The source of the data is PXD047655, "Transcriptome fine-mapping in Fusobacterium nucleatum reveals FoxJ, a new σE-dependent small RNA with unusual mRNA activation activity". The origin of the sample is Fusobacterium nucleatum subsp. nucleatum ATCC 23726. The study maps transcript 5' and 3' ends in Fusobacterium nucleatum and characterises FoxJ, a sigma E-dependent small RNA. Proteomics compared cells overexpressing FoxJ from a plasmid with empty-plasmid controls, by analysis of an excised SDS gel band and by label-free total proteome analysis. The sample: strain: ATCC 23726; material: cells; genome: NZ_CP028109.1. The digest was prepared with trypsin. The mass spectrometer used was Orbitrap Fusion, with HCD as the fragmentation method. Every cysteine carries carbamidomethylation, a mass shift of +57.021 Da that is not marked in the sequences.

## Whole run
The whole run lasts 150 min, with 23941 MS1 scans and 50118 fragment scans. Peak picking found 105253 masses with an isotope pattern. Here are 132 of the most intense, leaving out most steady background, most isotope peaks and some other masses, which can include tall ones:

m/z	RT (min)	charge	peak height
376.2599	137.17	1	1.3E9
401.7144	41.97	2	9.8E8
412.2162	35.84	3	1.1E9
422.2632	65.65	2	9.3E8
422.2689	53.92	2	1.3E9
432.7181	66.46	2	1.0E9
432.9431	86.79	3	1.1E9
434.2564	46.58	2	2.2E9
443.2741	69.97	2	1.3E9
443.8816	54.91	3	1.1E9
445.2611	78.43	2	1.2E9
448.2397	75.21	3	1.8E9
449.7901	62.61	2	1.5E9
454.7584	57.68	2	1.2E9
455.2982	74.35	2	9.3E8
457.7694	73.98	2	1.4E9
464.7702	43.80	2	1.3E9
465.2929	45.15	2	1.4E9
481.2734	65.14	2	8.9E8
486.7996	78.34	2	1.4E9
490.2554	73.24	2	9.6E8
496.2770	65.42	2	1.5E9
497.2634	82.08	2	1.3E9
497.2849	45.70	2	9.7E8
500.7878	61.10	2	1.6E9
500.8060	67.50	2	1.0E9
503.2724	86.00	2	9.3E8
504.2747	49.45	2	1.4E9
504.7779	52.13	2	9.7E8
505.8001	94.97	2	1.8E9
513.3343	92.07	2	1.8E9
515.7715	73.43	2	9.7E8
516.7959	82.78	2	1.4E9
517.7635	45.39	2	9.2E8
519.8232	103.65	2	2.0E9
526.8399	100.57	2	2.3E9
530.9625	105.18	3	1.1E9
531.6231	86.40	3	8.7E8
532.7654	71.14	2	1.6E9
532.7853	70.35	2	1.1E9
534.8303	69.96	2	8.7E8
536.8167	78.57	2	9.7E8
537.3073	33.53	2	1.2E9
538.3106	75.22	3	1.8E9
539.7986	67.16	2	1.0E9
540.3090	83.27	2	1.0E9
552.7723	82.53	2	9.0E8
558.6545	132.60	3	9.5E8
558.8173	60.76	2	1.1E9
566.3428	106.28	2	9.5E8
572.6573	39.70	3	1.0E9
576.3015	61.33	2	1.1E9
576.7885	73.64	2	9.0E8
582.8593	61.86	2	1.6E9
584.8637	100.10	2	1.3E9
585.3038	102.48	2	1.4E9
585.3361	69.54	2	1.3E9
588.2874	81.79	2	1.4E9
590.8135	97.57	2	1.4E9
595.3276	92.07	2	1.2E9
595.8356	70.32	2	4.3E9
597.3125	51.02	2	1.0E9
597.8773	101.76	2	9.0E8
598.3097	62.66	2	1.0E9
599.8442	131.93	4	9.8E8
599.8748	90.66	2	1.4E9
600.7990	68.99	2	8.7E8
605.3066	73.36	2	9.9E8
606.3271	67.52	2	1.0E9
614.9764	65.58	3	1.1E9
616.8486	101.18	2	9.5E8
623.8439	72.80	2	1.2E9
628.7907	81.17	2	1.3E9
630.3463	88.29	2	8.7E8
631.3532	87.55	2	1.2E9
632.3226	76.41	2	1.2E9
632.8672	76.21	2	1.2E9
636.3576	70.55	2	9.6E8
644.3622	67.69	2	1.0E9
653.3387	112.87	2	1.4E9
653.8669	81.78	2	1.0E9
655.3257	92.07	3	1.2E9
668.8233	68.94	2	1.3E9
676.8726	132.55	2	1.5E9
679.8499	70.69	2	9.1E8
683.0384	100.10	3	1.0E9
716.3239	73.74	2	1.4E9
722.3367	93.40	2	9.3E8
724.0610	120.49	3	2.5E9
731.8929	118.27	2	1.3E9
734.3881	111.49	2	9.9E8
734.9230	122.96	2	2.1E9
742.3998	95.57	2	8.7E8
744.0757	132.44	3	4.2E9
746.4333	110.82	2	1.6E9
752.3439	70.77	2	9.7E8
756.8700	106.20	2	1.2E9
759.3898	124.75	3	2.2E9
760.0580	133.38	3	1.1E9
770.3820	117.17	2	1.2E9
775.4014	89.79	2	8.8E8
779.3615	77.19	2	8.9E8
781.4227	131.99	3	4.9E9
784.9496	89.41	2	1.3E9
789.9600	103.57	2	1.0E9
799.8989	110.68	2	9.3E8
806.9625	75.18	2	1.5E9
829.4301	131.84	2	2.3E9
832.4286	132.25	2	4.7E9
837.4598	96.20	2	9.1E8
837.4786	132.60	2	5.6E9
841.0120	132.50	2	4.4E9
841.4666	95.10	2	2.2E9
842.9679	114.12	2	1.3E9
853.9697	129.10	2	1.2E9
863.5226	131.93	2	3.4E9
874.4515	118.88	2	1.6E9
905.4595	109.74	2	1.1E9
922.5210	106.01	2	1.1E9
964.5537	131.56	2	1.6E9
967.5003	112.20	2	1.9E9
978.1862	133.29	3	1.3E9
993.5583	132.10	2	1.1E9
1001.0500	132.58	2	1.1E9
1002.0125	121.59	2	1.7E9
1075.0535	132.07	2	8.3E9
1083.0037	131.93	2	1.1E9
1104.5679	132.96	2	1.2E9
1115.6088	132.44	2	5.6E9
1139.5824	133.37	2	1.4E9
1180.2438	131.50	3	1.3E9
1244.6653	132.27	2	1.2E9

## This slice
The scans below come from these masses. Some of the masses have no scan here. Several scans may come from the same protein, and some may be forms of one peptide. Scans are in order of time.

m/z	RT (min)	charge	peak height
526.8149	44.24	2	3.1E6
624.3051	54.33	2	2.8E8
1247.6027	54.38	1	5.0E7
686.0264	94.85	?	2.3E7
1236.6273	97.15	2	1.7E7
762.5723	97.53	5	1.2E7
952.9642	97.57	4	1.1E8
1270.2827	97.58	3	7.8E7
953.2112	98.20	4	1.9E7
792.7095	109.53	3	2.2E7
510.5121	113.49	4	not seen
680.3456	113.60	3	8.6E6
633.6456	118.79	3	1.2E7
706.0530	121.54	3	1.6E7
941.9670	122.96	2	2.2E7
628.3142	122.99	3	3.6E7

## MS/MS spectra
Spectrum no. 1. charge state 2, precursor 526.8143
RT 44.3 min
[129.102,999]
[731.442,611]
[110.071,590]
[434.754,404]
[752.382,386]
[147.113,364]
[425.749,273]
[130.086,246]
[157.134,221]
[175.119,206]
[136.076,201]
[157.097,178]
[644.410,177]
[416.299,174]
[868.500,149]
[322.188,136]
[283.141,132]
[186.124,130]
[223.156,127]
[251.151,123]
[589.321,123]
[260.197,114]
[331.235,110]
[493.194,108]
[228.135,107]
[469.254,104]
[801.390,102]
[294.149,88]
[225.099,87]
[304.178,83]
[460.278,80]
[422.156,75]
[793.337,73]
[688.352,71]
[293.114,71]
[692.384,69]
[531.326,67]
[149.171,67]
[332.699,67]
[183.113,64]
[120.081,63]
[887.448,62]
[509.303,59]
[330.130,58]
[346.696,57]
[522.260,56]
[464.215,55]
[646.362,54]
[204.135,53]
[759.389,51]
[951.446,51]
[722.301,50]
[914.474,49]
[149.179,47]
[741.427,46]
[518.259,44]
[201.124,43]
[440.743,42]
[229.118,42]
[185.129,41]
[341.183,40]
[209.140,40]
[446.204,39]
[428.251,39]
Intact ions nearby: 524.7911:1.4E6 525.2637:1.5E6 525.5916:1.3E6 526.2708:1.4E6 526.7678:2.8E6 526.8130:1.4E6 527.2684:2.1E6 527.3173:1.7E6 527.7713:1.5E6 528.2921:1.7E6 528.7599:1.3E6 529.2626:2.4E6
Fragment assignments: y6+ (731.442), imm(H) (110.071), y7++ (434.754), y7-H2O++ (425.749), a2+ (157.134), y1+ (175.119), y5+ (644.410), y3+ (416.299), y7+ (868.500), b3+ (322.188), b3-H2O+ (304.178), y4+ (531.326), b2+ (185.129)
Possible sequences:
* ALHSLDIKR (confidence 99%)
Protein: Formate acetyltransferase (pflB, D5RDZ7)

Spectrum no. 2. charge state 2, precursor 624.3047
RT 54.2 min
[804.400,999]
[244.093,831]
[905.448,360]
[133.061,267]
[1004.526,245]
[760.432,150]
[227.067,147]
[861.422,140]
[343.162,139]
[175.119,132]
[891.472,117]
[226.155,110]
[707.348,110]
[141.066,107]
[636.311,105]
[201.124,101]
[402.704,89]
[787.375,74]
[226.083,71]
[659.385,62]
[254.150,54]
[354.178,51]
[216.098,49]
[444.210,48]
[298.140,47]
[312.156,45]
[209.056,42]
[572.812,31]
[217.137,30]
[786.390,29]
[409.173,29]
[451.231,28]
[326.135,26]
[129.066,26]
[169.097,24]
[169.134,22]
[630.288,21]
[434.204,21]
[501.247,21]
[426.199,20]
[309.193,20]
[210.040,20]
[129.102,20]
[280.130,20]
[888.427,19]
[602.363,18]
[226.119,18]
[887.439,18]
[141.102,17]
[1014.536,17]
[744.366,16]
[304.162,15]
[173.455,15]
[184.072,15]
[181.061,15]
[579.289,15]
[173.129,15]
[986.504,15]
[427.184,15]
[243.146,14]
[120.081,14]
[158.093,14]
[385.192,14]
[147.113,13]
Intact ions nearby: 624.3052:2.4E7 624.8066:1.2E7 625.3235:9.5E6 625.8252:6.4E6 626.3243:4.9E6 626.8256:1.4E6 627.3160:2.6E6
Fragment assignments: y7+ (804.400), b2+ (244.093), y8+ (905.448), y9+ (1004.526), b2-NH3+ (227.067), b3+ (343.162), y1+ (175.119), y6+ (707.348), y5+ (636.311), internal-VT (201.124), y7++ (402.704), y7-NH3+ (787.375), b2-H2O+ (226.083), y6++ (354.178), a2+ (216.098), b4+ (444.210), y7-H2O+ (786.390), y3+ (451.231), b3-NH3+ (326.135), internal-AG (129.066), internal-PA (169.097), internal-PAGQFE (630.288), y3-NH3+ (434.204), internal-PAGQF (501.247), b4-H2O+ (426.199), y8-NH3+ (888.427), internal-PAG (226.119), y8-H2O+ (887.439), internal-PA-CO (141.102), y2+ (304.162), y4+ (579.289), internal-VT-CO (173.129), y9-H2O+ (986.504), b4-NH3+ (427.184), imm(F) (120.081), y1-NH3+ (158.093)
Possible sequences:
* DQVTPAGQFER (confidence 99%)
Protein: Formate acetyltransferase (pflB, D5RDZ7)

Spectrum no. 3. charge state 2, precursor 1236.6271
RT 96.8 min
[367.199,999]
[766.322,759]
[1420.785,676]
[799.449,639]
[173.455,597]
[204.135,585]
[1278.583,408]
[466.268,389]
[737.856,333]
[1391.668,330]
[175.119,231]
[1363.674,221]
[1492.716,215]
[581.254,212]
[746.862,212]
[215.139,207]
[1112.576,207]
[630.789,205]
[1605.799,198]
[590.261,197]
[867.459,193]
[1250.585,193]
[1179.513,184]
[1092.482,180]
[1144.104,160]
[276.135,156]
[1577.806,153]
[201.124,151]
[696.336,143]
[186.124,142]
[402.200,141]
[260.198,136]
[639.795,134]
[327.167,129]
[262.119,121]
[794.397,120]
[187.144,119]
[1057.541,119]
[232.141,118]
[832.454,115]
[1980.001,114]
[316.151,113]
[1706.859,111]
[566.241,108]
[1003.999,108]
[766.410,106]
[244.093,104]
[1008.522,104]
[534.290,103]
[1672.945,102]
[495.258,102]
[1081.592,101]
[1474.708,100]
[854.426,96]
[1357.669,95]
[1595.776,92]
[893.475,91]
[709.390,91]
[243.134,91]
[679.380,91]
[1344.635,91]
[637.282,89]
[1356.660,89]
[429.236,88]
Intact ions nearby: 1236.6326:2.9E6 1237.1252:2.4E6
Fragment assignments: y3+ (367.199), b6+ (766.322), y2+ (204.135), b11+ (1278.583), y4+ (466.268), b13-H2O++ (737.856), b12+ (1391.668), a12+ (1363.674), b13+ (1492.716), b13++ (746.862), internal-LT (215.139), b11-H2O++ (630.789), b14+ (1605.799), y8+ (867.459), a11+ (1250.585), b10+ (1179.513), b9+ (1092.482), a14+ (1577.806), b12++ (696.336), y2-H2O+ (186.124), internal-TSNV (402.200), b11++ (639.795), internal-PTQ (327.167), b14-H2O++ (794.397), internal-LT-CO (187.144), b15+ (1706.859), b4+ (566.241), b18++ (1003.999), y7+ (766.410), y10+ (1081.592), b13-H2O+ (1474.708), y6+ (679.380), b5+ (637.282)
Possible sequences:
* MYRDAEPTQSVLTITSNVVYGK (confidence 99%)
Protein: Formate acetyltransferase (pflB, D5RDZ7)

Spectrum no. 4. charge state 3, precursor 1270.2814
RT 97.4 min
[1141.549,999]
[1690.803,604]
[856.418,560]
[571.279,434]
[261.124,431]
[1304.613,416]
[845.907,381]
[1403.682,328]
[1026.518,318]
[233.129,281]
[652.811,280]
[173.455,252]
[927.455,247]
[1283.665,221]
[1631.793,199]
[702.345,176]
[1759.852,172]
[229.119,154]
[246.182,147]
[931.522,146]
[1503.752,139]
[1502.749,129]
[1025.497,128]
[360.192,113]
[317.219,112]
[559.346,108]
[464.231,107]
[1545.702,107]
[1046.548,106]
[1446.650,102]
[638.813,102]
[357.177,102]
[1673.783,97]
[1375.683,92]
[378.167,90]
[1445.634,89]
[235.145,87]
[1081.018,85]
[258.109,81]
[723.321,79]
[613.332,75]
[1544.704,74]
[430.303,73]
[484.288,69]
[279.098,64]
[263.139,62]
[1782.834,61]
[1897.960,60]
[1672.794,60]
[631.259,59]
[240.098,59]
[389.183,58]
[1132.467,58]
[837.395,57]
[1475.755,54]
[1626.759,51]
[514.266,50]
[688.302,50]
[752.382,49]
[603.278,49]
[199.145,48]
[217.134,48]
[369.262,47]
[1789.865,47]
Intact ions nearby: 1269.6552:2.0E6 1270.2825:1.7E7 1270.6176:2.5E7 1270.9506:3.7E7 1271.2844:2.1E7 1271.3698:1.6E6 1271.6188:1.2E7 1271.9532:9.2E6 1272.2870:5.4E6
Fragment assignments: b11+ (1141.549), y15+ (1690.803), b8+ (856.418), b11++ (571.279), internal-PY (261.124), b12+ (1304.613), y15++ (845.907), b13+ (1403.682), b10+ (1026.518), internal-PY-CO (233.129), b12++ (652.811), b9+ (927.455), b15+ (1631.793), b13++ (702.345), b16+ (1759.852), internal-VE (229.119), y2+ (246.182), y8+ (931.522), b14+ M+1 (1503.752), b14+ (1502.749), y18++ (1025.497), internal-PYV (360.192), y3+ (317.219), y5+ (559.346), b9++ (464.231), y9+ (1046.548), internal-VEQ (357.177), y15-NH3+ (1673.783), a13+ (1375.683), internal-VDY (378.167), internal-YV-CO (235.145), y19-NH3++ (1081.018), internal-EQ (258.109), b5+ (613.332), y4+ (430.303), b4+ (484.288), internal-DY (279.098), internal-YV (263.139), y15-H2O+ (1672.794), internal-EQ-H2O (240.098), internal-QPY (389.183), y15-NH3++ (837.395), internal-IRDE (514.266), internal-VV (199.145), b3+ (369.262), y16+ (1789.865)
Possible sequences:
* VIRDEAGDAVDYVVEQPYVPFGNNDDRTDELAVK (confidence 99%)
Protein: Formate acetyltransferase (pflB, D5RDZ7)

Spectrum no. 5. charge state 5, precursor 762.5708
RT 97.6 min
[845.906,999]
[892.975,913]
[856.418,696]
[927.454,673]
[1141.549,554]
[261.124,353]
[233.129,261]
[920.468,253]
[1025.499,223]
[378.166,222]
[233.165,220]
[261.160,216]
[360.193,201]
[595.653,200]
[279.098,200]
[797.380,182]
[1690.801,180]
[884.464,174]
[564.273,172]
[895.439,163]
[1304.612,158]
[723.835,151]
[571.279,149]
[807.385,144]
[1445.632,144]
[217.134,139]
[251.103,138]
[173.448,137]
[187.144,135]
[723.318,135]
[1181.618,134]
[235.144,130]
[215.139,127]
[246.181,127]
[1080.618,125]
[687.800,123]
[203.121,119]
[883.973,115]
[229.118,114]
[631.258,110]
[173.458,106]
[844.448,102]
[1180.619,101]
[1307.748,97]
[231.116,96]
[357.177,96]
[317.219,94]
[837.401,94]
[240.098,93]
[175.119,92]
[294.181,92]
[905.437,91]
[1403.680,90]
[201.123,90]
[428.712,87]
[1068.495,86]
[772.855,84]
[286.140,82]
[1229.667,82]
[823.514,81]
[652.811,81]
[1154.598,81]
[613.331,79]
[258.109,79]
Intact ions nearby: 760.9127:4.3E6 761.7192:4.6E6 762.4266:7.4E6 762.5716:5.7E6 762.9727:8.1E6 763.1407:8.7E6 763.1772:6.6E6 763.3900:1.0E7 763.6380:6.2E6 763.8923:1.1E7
Same neutral mass as scan 4, in a different charge state and at about the same time. Shared peaks include that scan's b12+, b12++, b13+, y2+, y3+, y15+, y15++ and y18++.
Fragment assignments: y15++ (845.906), b8+ (856.418), b9+ (927.454), b11+ (1141.549), internal-PY (261.124), internal-PY-CO (233.129), y18++ (1025.499), internal-VDY (378.166), internal-PYV (360.193), internal-DY (279.098), y14++ (797.380), y15+ (1690.801), y15+++ (564.273), y16++ (895.439), b12+ (1304.612), b11++ (571.279), internal-DY-CO (251.103), y2+ (246.181), internal-VE (229.118), internal-VEQ (357.177), y3+ (317.219), y15-NH3++ (837.401), internal-EQ-H2O (240.098), b13+ (1403.680), internal-VE-CO (201.123), b8++ (428.712), internal-DAV (286.140), b12++ (652.811), b5+ (613.331), internal-EQ (258.109)
Possible sequences:
* VIRDEAGDAVDYVVEQPYVPFGNNDDRTDELAVK (confidence 90%)
Protein: Formate acetyltransferase (pflB, D5RDZ7)

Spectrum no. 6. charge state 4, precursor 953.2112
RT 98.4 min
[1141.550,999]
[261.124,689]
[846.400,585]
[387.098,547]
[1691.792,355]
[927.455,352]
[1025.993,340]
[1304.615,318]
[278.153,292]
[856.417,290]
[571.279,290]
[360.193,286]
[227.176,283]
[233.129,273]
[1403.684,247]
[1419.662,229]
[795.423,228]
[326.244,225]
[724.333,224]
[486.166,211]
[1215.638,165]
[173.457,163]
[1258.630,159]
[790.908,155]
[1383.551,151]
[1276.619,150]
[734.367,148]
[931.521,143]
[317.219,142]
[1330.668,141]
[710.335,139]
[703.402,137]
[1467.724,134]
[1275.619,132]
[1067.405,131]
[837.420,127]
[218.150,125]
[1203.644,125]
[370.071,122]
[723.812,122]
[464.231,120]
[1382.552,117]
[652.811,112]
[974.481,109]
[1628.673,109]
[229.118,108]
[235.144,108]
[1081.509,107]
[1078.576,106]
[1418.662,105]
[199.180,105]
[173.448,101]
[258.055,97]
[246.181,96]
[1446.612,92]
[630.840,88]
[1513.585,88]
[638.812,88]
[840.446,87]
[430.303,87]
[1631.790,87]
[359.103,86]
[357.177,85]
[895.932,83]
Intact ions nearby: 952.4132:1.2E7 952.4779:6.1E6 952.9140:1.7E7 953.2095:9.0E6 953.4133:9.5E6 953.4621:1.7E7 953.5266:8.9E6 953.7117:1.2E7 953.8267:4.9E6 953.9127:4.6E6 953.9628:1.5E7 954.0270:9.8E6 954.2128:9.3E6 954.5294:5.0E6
Against scan 4, this peptide measures about 0.99 Da heavier. The peaks in common include scan 4's b12+, b12++, b13+, b15+, y2+, y3+, y4+ and y8+. Moved by the same mass, divided by the ion's charge: scan 4's y15+ to 1691.792, y15++ to 846.400, y18++ to 1025.993.
Fragment assignments: b11+ (1141.550), internal-PY (261.124), y15++ (846.400), y15+ (1691.792), b9+ (927.455), y18++ (1025.993), b12+ (1304.615), b8+ (856.417), b11++ (571.279), internal-PYV (360.193), internal-PY-CO (233.129), b13+ (1403.684), y13++ (724.333), a12+ (1276.619), y8+ (931.521), y3+ (317.219), y11+ (1275.619), b9++ (464.231), b12++ (652.811), internal-VE (229.118), y19-NH3++ (1081.509), y2+ (246.181), y4+ (430.303), b15+ (1631.790), internal-VEQ (357.177), y16++ (895.932)
Possible sequences:
* VIRDEAGDAVDYVVEQPYVPFGN(deam)NDDRTDELAVK (confidence 60%)
* VIRDEAGDAVDYVVEQPYVPFGNN(deam)DDRTDELAVK (confidence 25%)
* anything else (confidence 15%)
Too few site-determining ions to place the modification firmly.
Protein: Formate acetyltransferase (pflB, D5RDZ7)

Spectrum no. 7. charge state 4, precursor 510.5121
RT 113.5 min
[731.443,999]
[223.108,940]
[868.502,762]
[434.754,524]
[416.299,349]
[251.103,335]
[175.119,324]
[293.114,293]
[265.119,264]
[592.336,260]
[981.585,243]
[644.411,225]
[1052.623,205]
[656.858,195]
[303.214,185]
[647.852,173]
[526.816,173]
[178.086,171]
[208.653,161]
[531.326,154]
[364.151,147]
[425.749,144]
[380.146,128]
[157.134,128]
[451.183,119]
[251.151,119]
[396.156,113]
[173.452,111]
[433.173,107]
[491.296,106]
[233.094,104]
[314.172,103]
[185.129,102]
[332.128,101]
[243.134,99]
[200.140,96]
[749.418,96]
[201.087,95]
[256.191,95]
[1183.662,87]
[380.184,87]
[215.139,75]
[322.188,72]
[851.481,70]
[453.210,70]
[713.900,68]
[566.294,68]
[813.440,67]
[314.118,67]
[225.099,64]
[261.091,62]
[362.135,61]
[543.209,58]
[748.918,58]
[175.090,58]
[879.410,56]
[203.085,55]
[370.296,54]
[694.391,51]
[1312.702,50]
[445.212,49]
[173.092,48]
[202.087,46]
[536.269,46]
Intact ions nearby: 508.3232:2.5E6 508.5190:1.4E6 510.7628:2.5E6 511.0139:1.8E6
Against scan 1, this peptide measures about 986.41 Da heavier. Shared peaks include scan 1's y1+, y3+, y4+, y5+, y6+, y7+ and y7++.
Fragment assignments: y6+ (731.443), a2+ (223.108), y7+ (868.502), y7++ (434.754), y3+ (416.299), b2+ (251.103), y1+ (175.119), internal-YE (293.114), internal-YE-CO (265.119), y10++ (592.336), y8+ (981.585), y5+ (644.411), y9+ (1052.623), y11++ (656.858), y2+ (303.214), y11-H2O++ (647.852), y9++ (526.816), y3++ (208.653), y4+ (531.326), internal-YEA (364.151), y7-H2O++ (425.749), internal-SYE (380.146), internal-AL-CO (157.134), internal-SYEA (451.183), internal-LH (251.151), b3-H2O+ (396.156), y8++ (491.296), b2-H2O+ (233.094), internal-EAL (314.172), internal-AL (185.129), internal-EMA (332.128), internal-LE (243.134), y3-NH3++ (200.140), y13++ M+1 (749.418), internal-EA (201.087), y10+ (1183.662), internal-LE-CO (215.139), internal-ALH (322.188), y7-NH3+ (851.481), internal-HSLD (453.210), y14++ (813.440), internal-EMA-H2O (314.118), internal-HS (225.099), internal-EM (261.091), internal-SYE-H2O (362.135), b4+ (543.209), y13++ (748.918), internal-MA-CO (175.090), internal-MA (203.085), y11+ (1312.702), internal-ALEM (445.212), internal-EA-CO (173.092)
Possible sequences:
* YSYEALEMALHSLDIKR (confidence 99%)
Protein: Formate acetyltransferase (pflB, D5RDZ7)

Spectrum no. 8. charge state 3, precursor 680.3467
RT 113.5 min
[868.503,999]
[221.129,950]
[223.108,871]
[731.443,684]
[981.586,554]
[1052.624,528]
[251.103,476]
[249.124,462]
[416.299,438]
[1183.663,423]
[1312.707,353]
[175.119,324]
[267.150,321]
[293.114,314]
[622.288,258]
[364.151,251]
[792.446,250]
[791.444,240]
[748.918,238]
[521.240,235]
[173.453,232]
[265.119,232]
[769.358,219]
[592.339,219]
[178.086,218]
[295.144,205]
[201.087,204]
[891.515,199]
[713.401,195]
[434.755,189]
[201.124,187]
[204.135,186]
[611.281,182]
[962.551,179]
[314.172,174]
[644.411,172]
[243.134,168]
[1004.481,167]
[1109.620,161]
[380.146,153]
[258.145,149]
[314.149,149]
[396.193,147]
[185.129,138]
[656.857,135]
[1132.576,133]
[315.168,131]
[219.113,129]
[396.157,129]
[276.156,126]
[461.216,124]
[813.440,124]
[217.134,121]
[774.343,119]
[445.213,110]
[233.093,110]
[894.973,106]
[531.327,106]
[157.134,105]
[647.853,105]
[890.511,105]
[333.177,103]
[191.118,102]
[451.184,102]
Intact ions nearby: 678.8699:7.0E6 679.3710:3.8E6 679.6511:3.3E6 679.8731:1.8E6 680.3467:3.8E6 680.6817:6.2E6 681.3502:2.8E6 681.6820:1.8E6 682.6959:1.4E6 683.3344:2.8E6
The same neutral mass as scan 7, in a different charge state and at about the same time. The peaks in common include scan 7's y8+, y9+, y10+, y10++, y11+, y11++, y13++ and y14++.
Fragment assignments: y7+ (868.503), a2+ (223.108), y6+ (731.443), y8+ (981.586), y9+ (1052.624), b2+ (251.103), y3+ (416.299), y10+ (1183.663), y11+ (1312.707), y1+ (175.119), internal-YE (293.114), internal-YEA (364.151), y13++ (748.918), internal-YE-CO (265.119), y10++ (592.339), internal-EA (201.087), y12++ (713.401), y7++ (434.755), internal-SL (201.124), internal-EAL (314.172), y5+ (644.411), internal-LE (243.134), internal-SYE (380.146), internal-AL (185.129), y11++ (656.857), b3-H2O+ (396.157), y14++ (813.440), internal-ALEM (445.213), b2-H2O+ (233.093), y15++ (894.973), y4+ (531.327), internal-AL-CO (157.134), y11-H2O++ (647.853), internal-SYEA (451.184)
Possible sequences:
* YSYEALEMALHSLDIKR (confidence 99%)
Protein: Formate acetyltransferase (pflB, D5RDZ7)
Probable co-eluting peptide: FFSQPFSVAEQFTGMEGK (3+), giving y2+ (204.135), b2+ (295.144), y3+ (333.177), y5+ (521.240), y6+ (622.288), y7+ (769.358)

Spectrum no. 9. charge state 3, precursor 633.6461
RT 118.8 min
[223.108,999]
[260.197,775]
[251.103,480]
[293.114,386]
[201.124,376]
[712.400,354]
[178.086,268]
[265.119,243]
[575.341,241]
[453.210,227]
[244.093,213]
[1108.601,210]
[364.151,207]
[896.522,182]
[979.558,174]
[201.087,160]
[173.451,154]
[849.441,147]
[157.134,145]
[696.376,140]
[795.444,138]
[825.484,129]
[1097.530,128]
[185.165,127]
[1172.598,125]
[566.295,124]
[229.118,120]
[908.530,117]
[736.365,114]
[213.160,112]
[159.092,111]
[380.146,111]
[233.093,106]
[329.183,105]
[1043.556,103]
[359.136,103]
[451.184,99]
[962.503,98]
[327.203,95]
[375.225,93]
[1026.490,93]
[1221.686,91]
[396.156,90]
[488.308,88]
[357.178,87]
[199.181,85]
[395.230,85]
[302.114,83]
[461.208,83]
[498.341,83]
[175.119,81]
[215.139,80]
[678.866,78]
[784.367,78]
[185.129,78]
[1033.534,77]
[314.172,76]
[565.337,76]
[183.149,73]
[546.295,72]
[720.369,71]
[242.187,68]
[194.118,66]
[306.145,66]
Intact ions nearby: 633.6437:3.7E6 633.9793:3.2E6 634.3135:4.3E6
Compared with scan 8, the neutral mass is about 140.10 Da lighter. Recurring here: that scan's b2+. Moved by the same mass, divided by the ion's charge: scan 8's y10+ to 1043.556 (y9+ here), y11+ to 1172.598 (y10+ here), y13++ to 678.866 (y12++ here).
Fragment assignments: a2+ (223.108), y2+ (260.197), b2+ (251.103), y6+ (712.400), y5+ (575.341), internal-HSLD (453.210), y10-CH4SO+ (1108.601), internal-YEA (364.151), y8+ (896.522), y9-CH4SO+ (979.558), y7+ (825.484), y10+ (1172.598), internal-SYE (380.146), b2-H2O+ (233.093), y9+ (1043.556), internal-SYEA (451.184), y3+ (375.225), y11-CH4SO+ (1221.686), b3-H2O+ (396.156), y4+ (488.308), internal-ALEM(ox) (461.208), y12++ (678.866), internal-EAL (314.172), y2-H2O+ (242.187)
Possible sequences:
* YSYEALEM(ox)ALHSLDIK (confidence 99%)
Protein: Formate acetyltransferase (pflB, D5RDZ7)

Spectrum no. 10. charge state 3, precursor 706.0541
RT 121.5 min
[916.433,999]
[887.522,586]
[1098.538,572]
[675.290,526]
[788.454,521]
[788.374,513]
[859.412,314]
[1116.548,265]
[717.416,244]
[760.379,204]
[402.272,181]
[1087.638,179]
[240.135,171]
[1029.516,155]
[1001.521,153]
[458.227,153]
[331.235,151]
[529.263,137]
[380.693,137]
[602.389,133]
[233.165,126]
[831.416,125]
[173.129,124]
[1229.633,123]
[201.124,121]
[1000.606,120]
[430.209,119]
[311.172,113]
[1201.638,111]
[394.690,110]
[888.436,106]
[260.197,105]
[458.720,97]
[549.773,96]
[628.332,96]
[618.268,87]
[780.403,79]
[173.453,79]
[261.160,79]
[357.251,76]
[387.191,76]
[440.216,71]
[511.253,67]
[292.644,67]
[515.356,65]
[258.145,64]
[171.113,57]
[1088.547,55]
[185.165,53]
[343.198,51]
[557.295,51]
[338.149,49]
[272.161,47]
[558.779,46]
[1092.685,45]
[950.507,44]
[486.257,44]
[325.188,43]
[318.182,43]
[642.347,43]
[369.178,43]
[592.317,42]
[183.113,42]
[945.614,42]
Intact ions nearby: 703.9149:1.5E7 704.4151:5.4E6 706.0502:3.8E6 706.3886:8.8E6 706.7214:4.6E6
Fragment assignments: b9+ (916.433), y9+ (887.522), b11-H2O+ (1098.538), b6+ (675.290), y8+ (788.454), b7+ (788.374), b8+ (859.412), b11+ (1116.548), y7+ (717.416), a7+ (760.379), y4+ (402.272), y11+ (1087.638), internal-GLS-H2O (240.135), b10+ (1029.516), a10+ (1001.521), y3+ (331.235), y6+ (602.389), a8+ (831.416), internal-LS-CO (173.129), b12+ (1229.633), internal-LS (201.124), y10+ (1000.606), b8++ (430.209), a12+ (1201.638), b7++ (394.690), a9+ (888.436), y2+ (260.197), b9++ (458.720), b11-H2O++ (549.773), b5+ (618.268), internal-ADSL (387.191), y5+ (515.356), internal-GLS (258.145), internal-GI (171.113), a11+ (1088.547), internal-SLAA (343.198), b6++ (338.149), internal-SLA (272.161), b11++ (558.779), internal-LS-H2O (183.113)
Possible sequences:
* RTEACGIAGLSIVADSLAAIK (confidence 99%)
Protein: Formate acetyltransferase (pflB, D5RDZ7)
Probable co-eluting peptide: FGIFAYLLKPIK (2+), giving b3+ (318.182), y3+ (357.251), y8+ (945.614), y9+ (1092.685)

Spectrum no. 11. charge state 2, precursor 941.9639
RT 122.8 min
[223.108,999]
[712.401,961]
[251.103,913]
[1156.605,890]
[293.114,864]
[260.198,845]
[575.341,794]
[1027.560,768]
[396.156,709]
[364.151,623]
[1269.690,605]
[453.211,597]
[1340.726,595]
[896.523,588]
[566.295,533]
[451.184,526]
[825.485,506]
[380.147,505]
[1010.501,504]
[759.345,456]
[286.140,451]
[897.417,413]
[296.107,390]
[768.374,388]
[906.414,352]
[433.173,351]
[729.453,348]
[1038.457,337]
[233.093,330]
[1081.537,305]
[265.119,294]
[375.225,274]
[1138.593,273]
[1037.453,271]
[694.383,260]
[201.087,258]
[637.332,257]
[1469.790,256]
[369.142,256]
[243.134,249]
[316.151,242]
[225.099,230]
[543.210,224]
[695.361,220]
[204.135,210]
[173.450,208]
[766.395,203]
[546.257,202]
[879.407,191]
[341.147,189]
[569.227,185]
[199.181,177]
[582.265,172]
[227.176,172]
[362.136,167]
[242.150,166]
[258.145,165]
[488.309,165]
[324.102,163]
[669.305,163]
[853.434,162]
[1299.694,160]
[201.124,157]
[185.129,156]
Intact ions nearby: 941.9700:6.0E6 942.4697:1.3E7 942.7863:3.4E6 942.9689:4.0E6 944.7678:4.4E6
Against scan 9, the neutral mass is about 16.00 Da lighter. The peaks in common include that scan's b2+, y2+, y3+, y4+, y5+, y6+, y7+ and y8+. Moved by the same mass: scan 9's y9+ to 1027.560, y10+ to 1156.605.
Fragment assignments: a2+ (223.108), y6+ (712.401), b2+ (251.103), y10+ (1156.605), internal-YE (293.114), y2+ (260.198), y5+ (575.341), y9+ (1027.560), b3-H2O+ (396.156), internal-YEA (364.151), y11+ (1269.690), internal-HSLD (453.211), y12+ (1340.726), y8+ (896.523), internal-SYEA (451.184), y7+ (825.485), internal-SYE (380.147), b2-H2O+ (233.093), internal-YE-CO (265.119), y3+ (375.225), y10-H2O+ (1138.593), y6-H2O+ (694.383), internal-EA (201.087), internal-LE (243.134), internal-SLD (316.151), internal-HS (225.099), b4+ (543.210), internal-SYE-H2O (362.136), y4+ (488.309), internal-SL (201.124), internal-AL (185.129)
Possible sequences:
* YSYEALEMALHSLDIK (confidence 99%)
Protein: Formate acetyltransferase (pflB, D5RDZ7)

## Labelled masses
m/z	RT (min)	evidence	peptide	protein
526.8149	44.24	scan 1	ALHSLDIKR	pflB
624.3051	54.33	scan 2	DQVTPAGQFER	pflB
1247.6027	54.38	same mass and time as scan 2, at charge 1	DQVTPAGQFER	pflB
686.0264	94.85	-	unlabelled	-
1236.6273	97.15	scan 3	MYRDAEPTQSVLTITSNVVYGK	pflB
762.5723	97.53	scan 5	VIRDEAGDAVDYVVEQPYVPFGNNDDRTDELAVK	pflB
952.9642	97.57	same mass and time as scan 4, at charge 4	VIRDEAGDAVDYVVEQPYVPFGNNDDRTDELAVK	pflB
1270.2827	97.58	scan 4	VIRDEAGDAVDYVVEQPYVPFGNNDDRTDELAVK	pflB
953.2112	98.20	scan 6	VIRDEAGDAVDYVVEQPYVPFGN(deam)NDDRTDELAVK (site uncertain)	pflB
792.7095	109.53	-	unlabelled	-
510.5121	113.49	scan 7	YSYEALEMALHSLDIKR	pflB
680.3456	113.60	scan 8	YSYEALEMALHSLDIKR	pflB
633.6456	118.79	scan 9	YSYEALEM(ox)ALHSLDIK	pflB
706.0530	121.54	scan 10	RTEACGIAGLSIVADSLAAIK	pflB
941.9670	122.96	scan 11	YSYEALEMALHSLDIK	pflB
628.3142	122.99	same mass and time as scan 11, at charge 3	YSYEALEMALHSLDIK	pflB

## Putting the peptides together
- Scans 1, 2, 3, 4, 5, 6, 7, 8, 9, 10 and 11: 7 peptides of Formate acetyltransferase (pflB, D5RDZ7). These scans cover residues 443-453, 493-529, 535-568 and 582-603 of its 743 residues.